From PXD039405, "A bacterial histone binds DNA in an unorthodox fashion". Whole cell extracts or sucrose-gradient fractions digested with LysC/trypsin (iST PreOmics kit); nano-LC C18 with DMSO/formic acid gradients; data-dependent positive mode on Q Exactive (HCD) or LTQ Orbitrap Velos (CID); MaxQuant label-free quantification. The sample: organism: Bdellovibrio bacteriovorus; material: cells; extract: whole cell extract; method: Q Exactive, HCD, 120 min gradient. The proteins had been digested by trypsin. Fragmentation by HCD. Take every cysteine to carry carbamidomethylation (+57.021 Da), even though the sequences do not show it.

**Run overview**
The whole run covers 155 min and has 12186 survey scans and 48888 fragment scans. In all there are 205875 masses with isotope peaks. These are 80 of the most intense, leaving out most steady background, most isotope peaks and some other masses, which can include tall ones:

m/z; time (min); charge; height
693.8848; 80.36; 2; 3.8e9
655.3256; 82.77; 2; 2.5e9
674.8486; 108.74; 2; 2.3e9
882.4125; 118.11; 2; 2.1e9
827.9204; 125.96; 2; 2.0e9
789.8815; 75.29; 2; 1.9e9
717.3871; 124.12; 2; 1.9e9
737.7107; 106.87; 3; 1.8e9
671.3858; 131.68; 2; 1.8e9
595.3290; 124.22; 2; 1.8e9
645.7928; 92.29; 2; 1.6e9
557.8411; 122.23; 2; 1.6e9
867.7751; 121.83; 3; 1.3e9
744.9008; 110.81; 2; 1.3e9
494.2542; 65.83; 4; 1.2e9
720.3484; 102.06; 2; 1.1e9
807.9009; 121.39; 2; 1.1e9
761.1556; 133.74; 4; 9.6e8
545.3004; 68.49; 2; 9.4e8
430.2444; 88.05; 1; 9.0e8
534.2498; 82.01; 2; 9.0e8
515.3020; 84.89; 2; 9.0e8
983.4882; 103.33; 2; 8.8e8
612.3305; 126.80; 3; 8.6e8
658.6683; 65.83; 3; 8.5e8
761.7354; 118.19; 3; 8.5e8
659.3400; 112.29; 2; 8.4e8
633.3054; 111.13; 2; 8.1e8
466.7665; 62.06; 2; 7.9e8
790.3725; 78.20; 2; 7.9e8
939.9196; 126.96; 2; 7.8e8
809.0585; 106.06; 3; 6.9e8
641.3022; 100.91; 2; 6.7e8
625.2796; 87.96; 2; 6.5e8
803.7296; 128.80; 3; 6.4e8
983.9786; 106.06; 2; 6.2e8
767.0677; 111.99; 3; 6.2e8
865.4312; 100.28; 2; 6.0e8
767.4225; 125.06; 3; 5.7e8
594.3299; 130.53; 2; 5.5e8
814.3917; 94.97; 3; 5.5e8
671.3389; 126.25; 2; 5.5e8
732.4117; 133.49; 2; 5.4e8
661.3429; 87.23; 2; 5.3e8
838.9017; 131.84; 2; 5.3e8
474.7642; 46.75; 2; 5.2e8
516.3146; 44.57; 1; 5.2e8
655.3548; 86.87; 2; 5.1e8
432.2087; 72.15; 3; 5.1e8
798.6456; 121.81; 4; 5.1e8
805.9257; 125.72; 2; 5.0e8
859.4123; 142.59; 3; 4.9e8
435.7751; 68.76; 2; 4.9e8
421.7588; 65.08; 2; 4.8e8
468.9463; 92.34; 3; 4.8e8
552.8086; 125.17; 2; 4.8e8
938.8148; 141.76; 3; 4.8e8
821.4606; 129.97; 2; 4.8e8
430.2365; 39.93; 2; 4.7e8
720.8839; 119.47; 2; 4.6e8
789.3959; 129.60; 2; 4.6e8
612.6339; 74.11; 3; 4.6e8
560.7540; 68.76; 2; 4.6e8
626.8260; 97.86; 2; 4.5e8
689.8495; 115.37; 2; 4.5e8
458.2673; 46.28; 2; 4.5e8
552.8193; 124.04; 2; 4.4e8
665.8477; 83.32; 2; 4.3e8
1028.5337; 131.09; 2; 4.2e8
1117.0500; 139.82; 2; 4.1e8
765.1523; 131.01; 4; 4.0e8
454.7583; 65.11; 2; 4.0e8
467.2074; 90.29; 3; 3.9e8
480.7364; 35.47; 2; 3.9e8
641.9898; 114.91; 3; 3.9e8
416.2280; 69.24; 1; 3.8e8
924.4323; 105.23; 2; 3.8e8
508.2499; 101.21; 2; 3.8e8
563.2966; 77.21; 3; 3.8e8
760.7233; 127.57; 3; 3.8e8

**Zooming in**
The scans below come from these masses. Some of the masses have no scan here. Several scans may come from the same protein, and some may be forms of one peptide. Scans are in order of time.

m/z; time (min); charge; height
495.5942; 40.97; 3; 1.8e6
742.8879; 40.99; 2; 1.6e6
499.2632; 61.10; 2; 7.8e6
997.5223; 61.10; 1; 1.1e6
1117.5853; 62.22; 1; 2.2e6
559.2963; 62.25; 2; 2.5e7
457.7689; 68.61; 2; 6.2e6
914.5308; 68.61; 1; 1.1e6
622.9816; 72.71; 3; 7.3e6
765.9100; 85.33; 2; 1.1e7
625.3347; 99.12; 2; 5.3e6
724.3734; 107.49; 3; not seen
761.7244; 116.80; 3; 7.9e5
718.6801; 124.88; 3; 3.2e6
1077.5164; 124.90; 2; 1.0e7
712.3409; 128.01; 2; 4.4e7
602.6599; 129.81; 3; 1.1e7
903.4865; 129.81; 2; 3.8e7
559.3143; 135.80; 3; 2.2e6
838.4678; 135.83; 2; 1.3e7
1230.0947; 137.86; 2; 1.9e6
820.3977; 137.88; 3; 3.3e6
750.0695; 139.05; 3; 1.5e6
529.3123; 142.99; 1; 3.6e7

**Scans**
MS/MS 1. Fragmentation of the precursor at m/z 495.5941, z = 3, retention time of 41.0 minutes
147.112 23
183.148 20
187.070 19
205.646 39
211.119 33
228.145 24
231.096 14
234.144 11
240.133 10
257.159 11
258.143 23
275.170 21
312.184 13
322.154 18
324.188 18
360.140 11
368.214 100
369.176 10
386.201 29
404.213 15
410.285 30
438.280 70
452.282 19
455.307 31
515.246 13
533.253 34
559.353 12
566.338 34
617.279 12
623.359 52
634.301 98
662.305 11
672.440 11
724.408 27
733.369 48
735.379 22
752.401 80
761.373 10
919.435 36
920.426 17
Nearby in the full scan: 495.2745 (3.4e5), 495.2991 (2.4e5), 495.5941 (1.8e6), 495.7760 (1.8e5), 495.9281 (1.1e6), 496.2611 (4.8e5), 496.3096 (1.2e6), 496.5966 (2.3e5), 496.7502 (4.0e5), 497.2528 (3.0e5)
Identified fragments: 147.112 y1, 187.070 int(GE), 211.119 b2-17, 228.145 b2, 231.096 int(TE), 257.159 y2-18, 258.143 y2-17, 275.170 y2, 312.184 b6^2, 360.140 int(TEE), 386.201 y3-18, 404.213 y3, 410.285 a4, 438.280 b4, 515.246 y4-18, 533.253 y4, 566.338 b5, 617.279 y5-17, 623.359 b6, 634.301 y5, 724.408 a7, 733.369 y6, 735.379 b7-17, 752.401 b7, 919.435 y8
Peptide call: ARPIQGEVTEEQK
P(correct): 99%
Lower-ranked matches: none

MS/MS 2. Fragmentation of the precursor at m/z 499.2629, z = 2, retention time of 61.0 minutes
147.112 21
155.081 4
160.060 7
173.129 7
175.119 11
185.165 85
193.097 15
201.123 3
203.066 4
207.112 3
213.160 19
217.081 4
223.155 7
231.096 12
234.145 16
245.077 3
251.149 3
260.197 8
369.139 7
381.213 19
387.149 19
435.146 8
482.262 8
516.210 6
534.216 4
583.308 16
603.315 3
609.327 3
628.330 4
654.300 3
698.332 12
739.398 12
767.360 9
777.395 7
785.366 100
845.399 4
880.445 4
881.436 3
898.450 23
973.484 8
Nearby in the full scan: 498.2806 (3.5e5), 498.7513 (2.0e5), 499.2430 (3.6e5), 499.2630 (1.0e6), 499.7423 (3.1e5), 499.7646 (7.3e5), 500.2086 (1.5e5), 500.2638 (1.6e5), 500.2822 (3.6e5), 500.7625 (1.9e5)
Identified fragments: 147.112 y1, 173.129 int(LS-28), 185.165 a2, 201.123 int(LS), 203.066 int(SD), 213.160 b2, 217.081 int(DT), 234.145 y2, 381.213 y3, 482.262 y4, 583.308 y5, 698.332 y6, 767.360 y7-18, 785.366 y7, 880.445 y8-18, 898.450 y8
Peptide call: VLSDTTFSK
P(correct): 99%
Lower-ranked matches: none

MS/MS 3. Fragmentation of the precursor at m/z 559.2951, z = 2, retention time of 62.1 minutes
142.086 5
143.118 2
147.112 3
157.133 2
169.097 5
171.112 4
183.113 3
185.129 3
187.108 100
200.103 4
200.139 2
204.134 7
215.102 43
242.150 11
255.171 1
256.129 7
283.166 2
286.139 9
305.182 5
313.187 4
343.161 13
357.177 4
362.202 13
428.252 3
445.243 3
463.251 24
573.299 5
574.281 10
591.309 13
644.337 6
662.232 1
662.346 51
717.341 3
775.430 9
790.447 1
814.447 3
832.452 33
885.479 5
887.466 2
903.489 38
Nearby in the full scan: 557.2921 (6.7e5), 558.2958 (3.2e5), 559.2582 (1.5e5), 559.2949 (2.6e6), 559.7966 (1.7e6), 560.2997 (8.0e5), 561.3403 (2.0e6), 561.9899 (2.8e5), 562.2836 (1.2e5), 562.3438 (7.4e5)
Identified fragments: 143.118 int(VA-28), 147.112 y1, 157.133 int(LA-28), 171.112 int(VA), 185.129 int(LA), 187.108 a2, 200.103 int(AQ), 204.134 y2, 215.102 b2, 242.150 int(AGL), 286.139 b3, 305.182 y3, 313.187 int(LAQ), 343.161 b4, 362.202 y4, 445.243 y5-18, 463.251 y5, 573.299 y6-18, 574.281 y6-17, 591.309 y6, 644.337 y7-18, 662.346 y7, 775.430 y8, 814.447 y9-18, 832.452 y9, 885.479 y10-18, 903.489 y10
Peptide call: DVAGLAQTGTGK
P(correct): 99%
Lower-ranked matches: none

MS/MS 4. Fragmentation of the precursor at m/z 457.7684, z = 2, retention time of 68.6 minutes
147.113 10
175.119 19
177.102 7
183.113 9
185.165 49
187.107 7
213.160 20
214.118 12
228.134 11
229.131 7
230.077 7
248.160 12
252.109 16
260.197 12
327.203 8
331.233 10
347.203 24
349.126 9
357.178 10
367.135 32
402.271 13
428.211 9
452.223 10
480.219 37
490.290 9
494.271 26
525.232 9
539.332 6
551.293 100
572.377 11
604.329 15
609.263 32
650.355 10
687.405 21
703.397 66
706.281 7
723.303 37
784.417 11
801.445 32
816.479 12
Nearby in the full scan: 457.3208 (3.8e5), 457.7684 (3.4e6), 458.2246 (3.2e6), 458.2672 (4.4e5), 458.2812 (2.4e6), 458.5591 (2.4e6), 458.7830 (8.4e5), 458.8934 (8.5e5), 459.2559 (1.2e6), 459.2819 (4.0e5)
Identified fragments: 147.113 y1, 228.134 b2, 260.197 y2, 331.233 y3, 402.271 y4, 572.377 y6, 687.405 y7, 784.417 y8-17, 801.445 y8
Peptide call: INDGLAAIK
P(correct): 99%
Lower-ranked matches: none
Apparently also in the isolation window: HNDLENVGFTAR [z=3] - 175.119 y1, 252.109 b2, 347.203 y3, 367.135 b3, 480.219 b4, 494.271 y4, 551.293 y5, 609.263 b5, 723.303 b6

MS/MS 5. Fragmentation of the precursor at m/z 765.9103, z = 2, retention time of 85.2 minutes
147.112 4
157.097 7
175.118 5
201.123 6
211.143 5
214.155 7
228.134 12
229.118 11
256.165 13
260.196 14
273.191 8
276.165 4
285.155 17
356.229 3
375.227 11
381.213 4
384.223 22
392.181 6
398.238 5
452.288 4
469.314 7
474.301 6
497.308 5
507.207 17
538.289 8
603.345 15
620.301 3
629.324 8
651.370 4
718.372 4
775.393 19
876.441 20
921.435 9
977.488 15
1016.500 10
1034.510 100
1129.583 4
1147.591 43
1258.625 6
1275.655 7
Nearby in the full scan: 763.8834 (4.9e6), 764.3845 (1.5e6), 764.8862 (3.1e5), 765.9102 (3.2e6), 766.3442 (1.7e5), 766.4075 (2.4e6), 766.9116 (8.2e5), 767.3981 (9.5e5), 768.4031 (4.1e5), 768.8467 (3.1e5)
Identified fragments: 157.097 b2, 175.118 y1, 201.123 int(VT), 228.134 int(VQ), 229.118 int(EV), 256.165 b3, 276.165 y2, 285.155 int(GVQ), 356.229 a4, 384.223 b4, 398.238 int(GVQI), 469.314 a5, 474.301 y4, 497.308 b5, 603.345 y5, 629.324 y12-18^2, 718.372 y6, 775.393 y7, 876.441 y8, 977.488 y9, 1016.500 y10-18, 1034.510 y10, 1129.583 y11-18, 1147.591 y11, 1258.625 y12-17, 1275.655 y12
Peptide call: VGVQIGTTGDEVVTR
P(correct): 99%
Lower-ranked matches: none

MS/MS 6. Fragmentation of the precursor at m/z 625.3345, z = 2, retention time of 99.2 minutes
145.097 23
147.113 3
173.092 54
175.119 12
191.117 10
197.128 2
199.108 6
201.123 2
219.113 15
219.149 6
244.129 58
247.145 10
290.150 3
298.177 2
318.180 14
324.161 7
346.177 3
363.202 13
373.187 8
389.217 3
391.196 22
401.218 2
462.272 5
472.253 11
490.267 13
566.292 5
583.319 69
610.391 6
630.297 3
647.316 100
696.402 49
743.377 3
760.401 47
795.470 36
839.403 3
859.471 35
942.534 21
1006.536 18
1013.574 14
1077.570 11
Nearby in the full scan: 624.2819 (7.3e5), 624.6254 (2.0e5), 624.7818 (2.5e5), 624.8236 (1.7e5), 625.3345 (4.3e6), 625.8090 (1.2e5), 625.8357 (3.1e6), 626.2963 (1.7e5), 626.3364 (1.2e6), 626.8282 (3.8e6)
Identified fragments: 145.097 a2, 173.092 b2, 175.119 y1, 191.117 int(AF-28), 197.128 int(PV), 219.113 int(AF), 219.149 int(FV-28), 244.129 b3, 247.145 int(FV), 290.150 int(AAF), 318.180 int(AFV), 324.161 y5^2, 363.202 a4, 373.187 b4-18, 389.217 int(AAFV), 391.196 b4, 462.272 a5, 472.253 b5-18, 490.267 b5, 566.292 y10-17^2, 583.319 y5-64, 630.297 y5-17, 647.316 y5, 696.402 y6-64, 743.377 y6-17, 760.401 y6, 795.470 y7-64, 859.471 y7, 942.534 y8-64, 1006.536 y8, 1013.574 y9-64, 1077.570 y9
Peptide call: TAAFVIPVM(ox)ER
P(correct): 99%
Lower-ranked matches: none

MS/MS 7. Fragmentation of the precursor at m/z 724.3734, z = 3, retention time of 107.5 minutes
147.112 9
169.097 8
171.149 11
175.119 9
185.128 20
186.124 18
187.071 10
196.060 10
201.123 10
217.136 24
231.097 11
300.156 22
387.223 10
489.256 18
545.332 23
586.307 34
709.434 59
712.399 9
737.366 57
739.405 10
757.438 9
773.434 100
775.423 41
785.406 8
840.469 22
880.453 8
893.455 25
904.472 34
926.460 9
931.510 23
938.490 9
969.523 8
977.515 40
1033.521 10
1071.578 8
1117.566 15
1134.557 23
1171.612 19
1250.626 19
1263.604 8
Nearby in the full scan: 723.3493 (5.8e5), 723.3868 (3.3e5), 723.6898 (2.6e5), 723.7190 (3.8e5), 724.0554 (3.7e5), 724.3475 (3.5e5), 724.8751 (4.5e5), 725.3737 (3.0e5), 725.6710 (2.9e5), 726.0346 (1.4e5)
Identified fragments: none
Peptide call: no reliable match

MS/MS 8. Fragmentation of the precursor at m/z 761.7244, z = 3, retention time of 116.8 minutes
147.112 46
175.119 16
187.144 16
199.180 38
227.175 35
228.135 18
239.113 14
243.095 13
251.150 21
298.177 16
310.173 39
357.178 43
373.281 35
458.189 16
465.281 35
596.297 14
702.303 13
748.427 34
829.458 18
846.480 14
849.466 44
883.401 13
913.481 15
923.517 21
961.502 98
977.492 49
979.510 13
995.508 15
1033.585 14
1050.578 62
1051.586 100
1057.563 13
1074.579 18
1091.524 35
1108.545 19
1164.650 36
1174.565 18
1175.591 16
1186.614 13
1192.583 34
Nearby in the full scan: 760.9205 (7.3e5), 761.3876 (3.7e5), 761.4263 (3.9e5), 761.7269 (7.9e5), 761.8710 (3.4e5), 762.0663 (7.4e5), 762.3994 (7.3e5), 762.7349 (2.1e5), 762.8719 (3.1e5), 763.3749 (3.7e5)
Identified fragments: none
Peptide call: unknown

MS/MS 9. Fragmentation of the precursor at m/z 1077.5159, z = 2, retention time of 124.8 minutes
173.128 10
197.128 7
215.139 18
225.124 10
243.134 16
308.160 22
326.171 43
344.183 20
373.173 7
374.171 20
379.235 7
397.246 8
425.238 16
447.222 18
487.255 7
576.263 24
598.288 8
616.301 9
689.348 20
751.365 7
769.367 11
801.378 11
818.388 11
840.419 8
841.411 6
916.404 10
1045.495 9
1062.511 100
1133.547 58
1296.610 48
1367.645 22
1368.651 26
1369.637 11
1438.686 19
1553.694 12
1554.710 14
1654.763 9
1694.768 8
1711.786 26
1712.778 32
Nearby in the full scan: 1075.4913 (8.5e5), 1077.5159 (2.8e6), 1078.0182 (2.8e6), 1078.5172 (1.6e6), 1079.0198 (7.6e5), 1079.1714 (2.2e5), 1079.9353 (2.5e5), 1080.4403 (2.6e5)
Identified fragments: 215.139 a2, 225.124 b2-18, 243.134 b2, 326.171 b3-18, 344.183 b3, 373.173 int(VGTD), 374.171 int(PFE), 425.238 b4-18, 447.222 y4, 487.255 int(PFEI), 576.263 y5, 616.301 int(PFEIE), 689.348 y6, 769.367 b8-18, 818.388 y7, 840.419 b9-18, 1045.495 y9-17, 1062.511 y9, 1133.547 y10, 1296.610 y11, 1367.645 y12, 1368.651 y12+i, 1438.686 y13, 1553.694 y14, 1554.710 y14+i, 1654.763 y15, 1694.768 y16-17, 1711.786 y16, 1712.778 y16+i
Peptide call: ELTVGTDAAYAPFEIENADK
P(correct): 99%
Lower-ranked matches: none

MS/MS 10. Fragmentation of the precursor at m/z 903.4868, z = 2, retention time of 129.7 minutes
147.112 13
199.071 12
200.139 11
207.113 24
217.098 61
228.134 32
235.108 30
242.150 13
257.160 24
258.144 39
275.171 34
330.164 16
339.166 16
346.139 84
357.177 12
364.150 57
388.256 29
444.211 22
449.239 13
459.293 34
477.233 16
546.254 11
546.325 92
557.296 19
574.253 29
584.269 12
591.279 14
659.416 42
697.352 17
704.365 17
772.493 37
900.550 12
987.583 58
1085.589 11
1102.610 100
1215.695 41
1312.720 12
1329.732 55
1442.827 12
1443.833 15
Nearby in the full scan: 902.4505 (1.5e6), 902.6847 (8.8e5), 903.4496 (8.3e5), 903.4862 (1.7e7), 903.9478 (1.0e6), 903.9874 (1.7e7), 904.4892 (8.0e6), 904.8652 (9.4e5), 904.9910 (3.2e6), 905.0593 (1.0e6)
Identified fragments: 147.112 y1, 200.139 int(LN-28), 207.113 a2, 217.098 b2-18, 228.134 int(LN), 235.108 b2, 242.150 int(QL), 257.160 y2-18, 258.144 y2-17, 275.171 y2, 330.164 int(SEL), 339.166 int(ELN-18), 346.139 b3-18, 357.177 int(ELN), 364.150 b3, 388.256 y3, 444.211 int(SELN), 449.239 a4, 459.293 y4, 477.233 b4, 546.325 y5, 574.253 b5-17, 591.279 b5, 659.416 y6, 704.365 b6, 772.493 y7, 900.550 y8, 987.583 y9, 1085.589 y10-17, 1102.610 y10, 1215.695 y11, 1312.720 y12-17, 1329.732 y12, 1442.827 y13, 1443.833 y13+i
Peptide call: FSELNLDSQLLSAIQK
P(correct): 99%
Lower-ranked matches: none

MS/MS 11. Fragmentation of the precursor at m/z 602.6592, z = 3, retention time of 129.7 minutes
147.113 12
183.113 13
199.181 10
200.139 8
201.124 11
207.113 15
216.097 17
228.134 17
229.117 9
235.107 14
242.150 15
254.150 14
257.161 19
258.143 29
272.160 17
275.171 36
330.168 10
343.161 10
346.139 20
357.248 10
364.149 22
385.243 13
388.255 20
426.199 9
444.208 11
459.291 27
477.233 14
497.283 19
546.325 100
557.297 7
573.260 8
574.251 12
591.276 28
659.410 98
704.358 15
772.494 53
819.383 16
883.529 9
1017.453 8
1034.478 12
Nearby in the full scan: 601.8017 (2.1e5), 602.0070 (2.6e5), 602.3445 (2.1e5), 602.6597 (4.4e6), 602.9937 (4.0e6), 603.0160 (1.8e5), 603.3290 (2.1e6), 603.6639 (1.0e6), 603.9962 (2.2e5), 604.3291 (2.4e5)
Same neutral mass as scan 10, at another charge and at about the same time. Recurring here: scan 10's b6, y1, y2, y3, y4, y5, y6 and y7.
Identified fragments: 147.113 y1, 183.113 int(LS-18), 200.139 int(LN-28), 201.124 int(LS), 207.113 a2, 216.097 int(SQ), 228.134 int(LN), 229.117 int(LD), 235.107 b2, 242.150 int(QL), 254.150 int(LSA-18), 257.161 y2-18, 258.143 y2-17, 272.160 int(LSA), 275.171 y2, 330.168 int(SEL), 343.161 int(NLD), 346.139 b3-18, 364.149 b3, 385.243 int(LLSA), 388.255 y3, 444.208 int(SELN), 459.291 y4, 477.233 b4, 546.325 y5, 573.260 b5-18, 574.251 b5-17, 591.276 b5, 659.410 y6, 704.358 b6, 772.494 y7, 819.383 b7, 883.529 y8-17, 1017.453 b9-17, 1034.478 b9
Peptide call: FSELNLDSQLLSAIQK
P(correct): 99%
Lower-ranked matches: none

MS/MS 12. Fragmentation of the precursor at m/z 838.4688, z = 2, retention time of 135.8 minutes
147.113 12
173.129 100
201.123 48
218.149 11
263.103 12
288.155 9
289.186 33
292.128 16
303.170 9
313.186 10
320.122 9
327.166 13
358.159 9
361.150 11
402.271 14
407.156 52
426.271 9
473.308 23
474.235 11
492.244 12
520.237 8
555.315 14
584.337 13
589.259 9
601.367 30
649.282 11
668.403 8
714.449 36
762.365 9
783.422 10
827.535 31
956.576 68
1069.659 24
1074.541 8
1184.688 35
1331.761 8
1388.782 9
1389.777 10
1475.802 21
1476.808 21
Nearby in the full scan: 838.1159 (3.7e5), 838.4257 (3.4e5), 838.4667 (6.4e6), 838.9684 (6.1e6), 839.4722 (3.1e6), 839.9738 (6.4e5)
Identified fragments: 147.113 y1, 173.129 a2, 201.123 b2, 218.149 y2, 263.103 int(FD), 288.155 b3, 289.186 y3, 292.128 int(SGF), 313.186 int(IQA), 320.122 int(GFD), 327.166 b4-18, 358.159 int(DIE), 402.271 y4, 407.156 int(SGFD), 426.271 int(IIQA), 473.308 y5, 474.235 b5-18, 492.244 b5, 584.337 y6-17, 589.259 b6-18, 601.367 y6, 714.449 y7, 827.535 y8, 956.576 y9, 1069.659 y10, 1184.688 y11, 1331.761 y12, 1388.782 y13, 1389.777 y13+i, 1475.802 y14, 1476.808 y14+i
Peptide call: SISGFDIEIIQAIAAK
P(correct): 99%
Lower-ranked matches: none

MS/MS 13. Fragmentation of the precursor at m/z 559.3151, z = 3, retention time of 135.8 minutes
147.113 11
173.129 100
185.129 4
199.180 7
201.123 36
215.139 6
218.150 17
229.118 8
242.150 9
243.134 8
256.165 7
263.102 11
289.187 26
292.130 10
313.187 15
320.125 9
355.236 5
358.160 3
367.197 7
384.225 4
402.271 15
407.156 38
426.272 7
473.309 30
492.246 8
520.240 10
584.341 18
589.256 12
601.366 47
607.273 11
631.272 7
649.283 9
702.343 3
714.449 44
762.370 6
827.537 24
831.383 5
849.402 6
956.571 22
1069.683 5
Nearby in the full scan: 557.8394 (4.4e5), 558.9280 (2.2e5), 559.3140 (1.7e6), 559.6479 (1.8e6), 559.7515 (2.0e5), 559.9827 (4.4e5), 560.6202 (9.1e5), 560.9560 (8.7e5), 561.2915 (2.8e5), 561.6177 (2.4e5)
Same neutral mass as scan 12, at another charge and at about the same time. The peaks in common include that scan's y2, y3, y4, y5, y6, y7, y8 and y9.
Identified fragments: 147.113 y1, 173.129 a2, 185.129 int(AI), 201.123 b2, 215.139 int(IE-28), 218.150 y2, 229.118 int(DI), 242.150 int(IQ), 243.134 int(IE), 256.165 int(AIA), 263.102 int(FD), 289.187 y3, 292.130 int(SGF), 313.187 int(IQA), 320.125 int(GFD), 355.236 int(IIQ), 358.160 int(DIE), 384.225 int(QAIA), 402.271 y4, 407.156 int(SGFD), 426.272 int(IIQA), 473.309 y5, 492.246 b5, 584.341 y6-17, 589.256 b6-18, 601.366 y6, 607.273 b6, 702.343 b7-18, 714.449 y7, 827.537 y8, 831.383 b8-18, 849.402 b8, 956.571 y9
Peptide call: SISGFDIEIIQAIAAK
P(correct): 99%
Lower-ranked matches: none

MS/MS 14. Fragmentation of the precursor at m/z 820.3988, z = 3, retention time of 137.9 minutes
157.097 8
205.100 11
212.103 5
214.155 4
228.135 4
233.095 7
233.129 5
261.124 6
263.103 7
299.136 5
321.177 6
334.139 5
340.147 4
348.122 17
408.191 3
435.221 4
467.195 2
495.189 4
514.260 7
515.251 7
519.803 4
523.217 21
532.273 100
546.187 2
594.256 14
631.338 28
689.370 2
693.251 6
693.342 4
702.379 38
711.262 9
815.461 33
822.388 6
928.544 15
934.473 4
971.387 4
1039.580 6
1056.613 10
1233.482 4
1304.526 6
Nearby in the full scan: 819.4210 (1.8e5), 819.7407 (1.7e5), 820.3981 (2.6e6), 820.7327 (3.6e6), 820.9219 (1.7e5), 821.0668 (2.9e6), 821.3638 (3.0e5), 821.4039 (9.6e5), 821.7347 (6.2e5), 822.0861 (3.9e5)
Identified fragments: 205.100 a2, 212.103 int(PN), 228.135 int(VQ), 233.095 b2, 233.129 int(PY-28), 261.124 int(PY), 263.103 int(DF), 299.136 int(PNS), 321.177 y3, 334.139 int(FDA), 348.122 b3, 408.191 int(PYF), 435.221 y4, 467.195 a4, 495.189 b4, 514.260 y5-18, 515.251 y5-17, 519.803 y10-18^2, 523.217 int(PYFD), 532.273 y5, 594.256 int(PYFDA), 631.338 y6, 693.251 b6-18, 702.379 y7, 711.262 b6, 815.461 y8, 928.544 y9, 971.387 b8, 1039.580 y10-17, 1056.613 y10, 1233.482 b10, 1304.526 b11
Peptide call: TMDFSEPYFDAVQLIAVPNSSK
P(correct): 99%
Lower-ranked matches: none

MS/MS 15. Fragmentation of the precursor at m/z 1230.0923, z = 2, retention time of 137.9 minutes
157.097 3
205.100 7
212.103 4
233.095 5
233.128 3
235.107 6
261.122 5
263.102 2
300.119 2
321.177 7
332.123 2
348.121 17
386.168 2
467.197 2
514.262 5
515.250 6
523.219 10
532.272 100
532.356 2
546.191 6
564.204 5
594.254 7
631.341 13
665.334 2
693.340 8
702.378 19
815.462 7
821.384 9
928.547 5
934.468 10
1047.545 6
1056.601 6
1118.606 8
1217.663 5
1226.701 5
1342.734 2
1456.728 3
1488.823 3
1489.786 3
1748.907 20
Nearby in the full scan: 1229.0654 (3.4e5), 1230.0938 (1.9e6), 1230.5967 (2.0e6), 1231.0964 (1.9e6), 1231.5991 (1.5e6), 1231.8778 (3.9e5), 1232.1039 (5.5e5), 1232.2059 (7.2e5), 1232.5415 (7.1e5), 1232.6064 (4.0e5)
Same neutral mass as scan 14, at another charge and at about the same time. Recurring here: that scan's b3, y3, y5, y6, y7, y8, y9 and y10.
Identified fragments: 205.100 a2, 212.103 int(PN), 233.095 b2, 233.128 int(PY-28), 235.107 int(FS), 261.122 int(PY), 263.102 int(DF), 321.177 y3, 348.121 b3, 386.168 int(PNSS), 514.262 y5-18, 515.250 y5-17, 523.219 int(PYFD), 532.272 y5, 594.254 int(PYFDA), 631.341 y6, 702.378 y7, 815.462 y8, 928.547 y9, 1056.601 y10, 1226.701 y12, 1748.907 y16
Peptide call: TMDFSEPYFDAVQLIAVPNSSK
P(correct): 99%
Lower-ranked matches: none

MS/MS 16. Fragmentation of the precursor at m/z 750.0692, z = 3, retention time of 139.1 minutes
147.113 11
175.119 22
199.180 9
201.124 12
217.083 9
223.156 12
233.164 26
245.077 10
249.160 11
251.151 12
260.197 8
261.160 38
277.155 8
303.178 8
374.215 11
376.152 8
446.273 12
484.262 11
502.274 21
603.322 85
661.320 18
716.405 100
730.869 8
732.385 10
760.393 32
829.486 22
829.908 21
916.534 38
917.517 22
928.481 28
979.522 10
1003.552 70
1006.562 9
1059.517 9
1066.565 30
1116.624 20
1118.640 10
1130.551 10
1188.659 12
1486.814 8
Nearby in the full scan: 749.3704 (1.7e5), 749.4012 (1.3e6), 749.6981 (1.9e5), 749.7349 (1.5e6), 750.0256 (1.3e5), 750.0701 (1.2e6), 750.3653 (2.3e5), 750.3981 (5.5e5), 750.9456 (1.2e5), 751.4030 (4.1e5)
Identified fragments: 175.119 y1, 201.124 int(IS), 233.164 a2, 261.160 b2, 303.178 y2, 374.215 y3, 484.262 y4-18, 502.274 y4, 603.322 y5, 716.405 y6, 829.486 y7, 1003.552 y9
Peptide call: FLVDNGVPAM(ox)AISSLLTQAQR with an M+1 precursor
P(correct): 95%
Lower-ranked matches: none

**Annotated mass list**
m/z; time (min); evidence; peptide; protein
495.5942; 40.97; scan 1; ARPIQGEVTEEQK; rhlB
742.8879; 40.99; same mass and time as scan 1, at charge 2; ARPIQGEVTEEQK; rhlB
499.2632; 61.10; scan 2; VLSDTTFSK; glnH
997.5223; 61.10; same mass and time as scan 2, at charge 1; VLSDTTFSK; glnH
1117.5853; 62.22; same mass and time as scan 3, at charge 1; DVAGLAQTGTGK; rhlB
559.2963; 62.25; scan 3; DVAGLAQTGTGK; rhlB
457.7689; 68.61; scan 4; INDGLAAIK; glnH
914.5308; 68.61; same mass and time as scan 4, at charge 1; INDGLAAIK; glnH
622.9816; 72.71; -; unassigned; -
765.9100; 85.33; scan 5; VGVQIGTTGDEVVTR; glnH
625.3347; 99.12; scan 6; TAAFVIPVM(ox)ER; rhlB
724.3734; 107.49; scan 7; unassigned; -
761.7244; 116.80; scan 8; unassigned; -
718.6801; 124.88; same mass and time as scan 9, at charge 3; ELTVGTDAAYAPFEIENADK; glnH
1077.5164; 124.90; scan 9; ELTVGTDAAYAPFEIENADK; glnH
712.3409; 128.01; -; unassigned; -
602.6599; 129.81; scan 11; FSELNLDSQLLSAIQK; rhlB
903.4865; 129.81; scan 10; FSELNLDSQLLSAIQK; rhlB
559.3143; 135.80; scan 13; SISGFDIEIIQAIAAK; glnH
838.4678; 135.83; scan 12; SISGFDIEIIQAIAAK; glnH
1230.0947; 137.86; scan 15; TMDFSEPYFDAVQLIAVPNSSK; glnH
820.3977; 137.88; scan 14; TMDFSEPYFDAVQLIAVPNSSK; glnH
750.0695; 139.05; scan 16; FLVDNGVPAM(ox)AISSLLTQAQR with an M+1 precursor; a variant or close relative of rhlB
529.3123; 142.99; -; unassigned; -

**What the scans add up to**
- Scans 1, 3, 6, 10, 11 and 16: 5 peptides of ATP-dependent RNA helicase (rhlB, Q6MHS8) or of its close relatives.
- Scans 2, 4, 5, 9, 12, 13, 14 and 15: 6 peptides of Glutamine transport system substrate-binding protein (glnH, Q6MPM3). These scans cover residues 38-73, 113-134, 146-160, 210-218 and 236-244 of its 262 residues.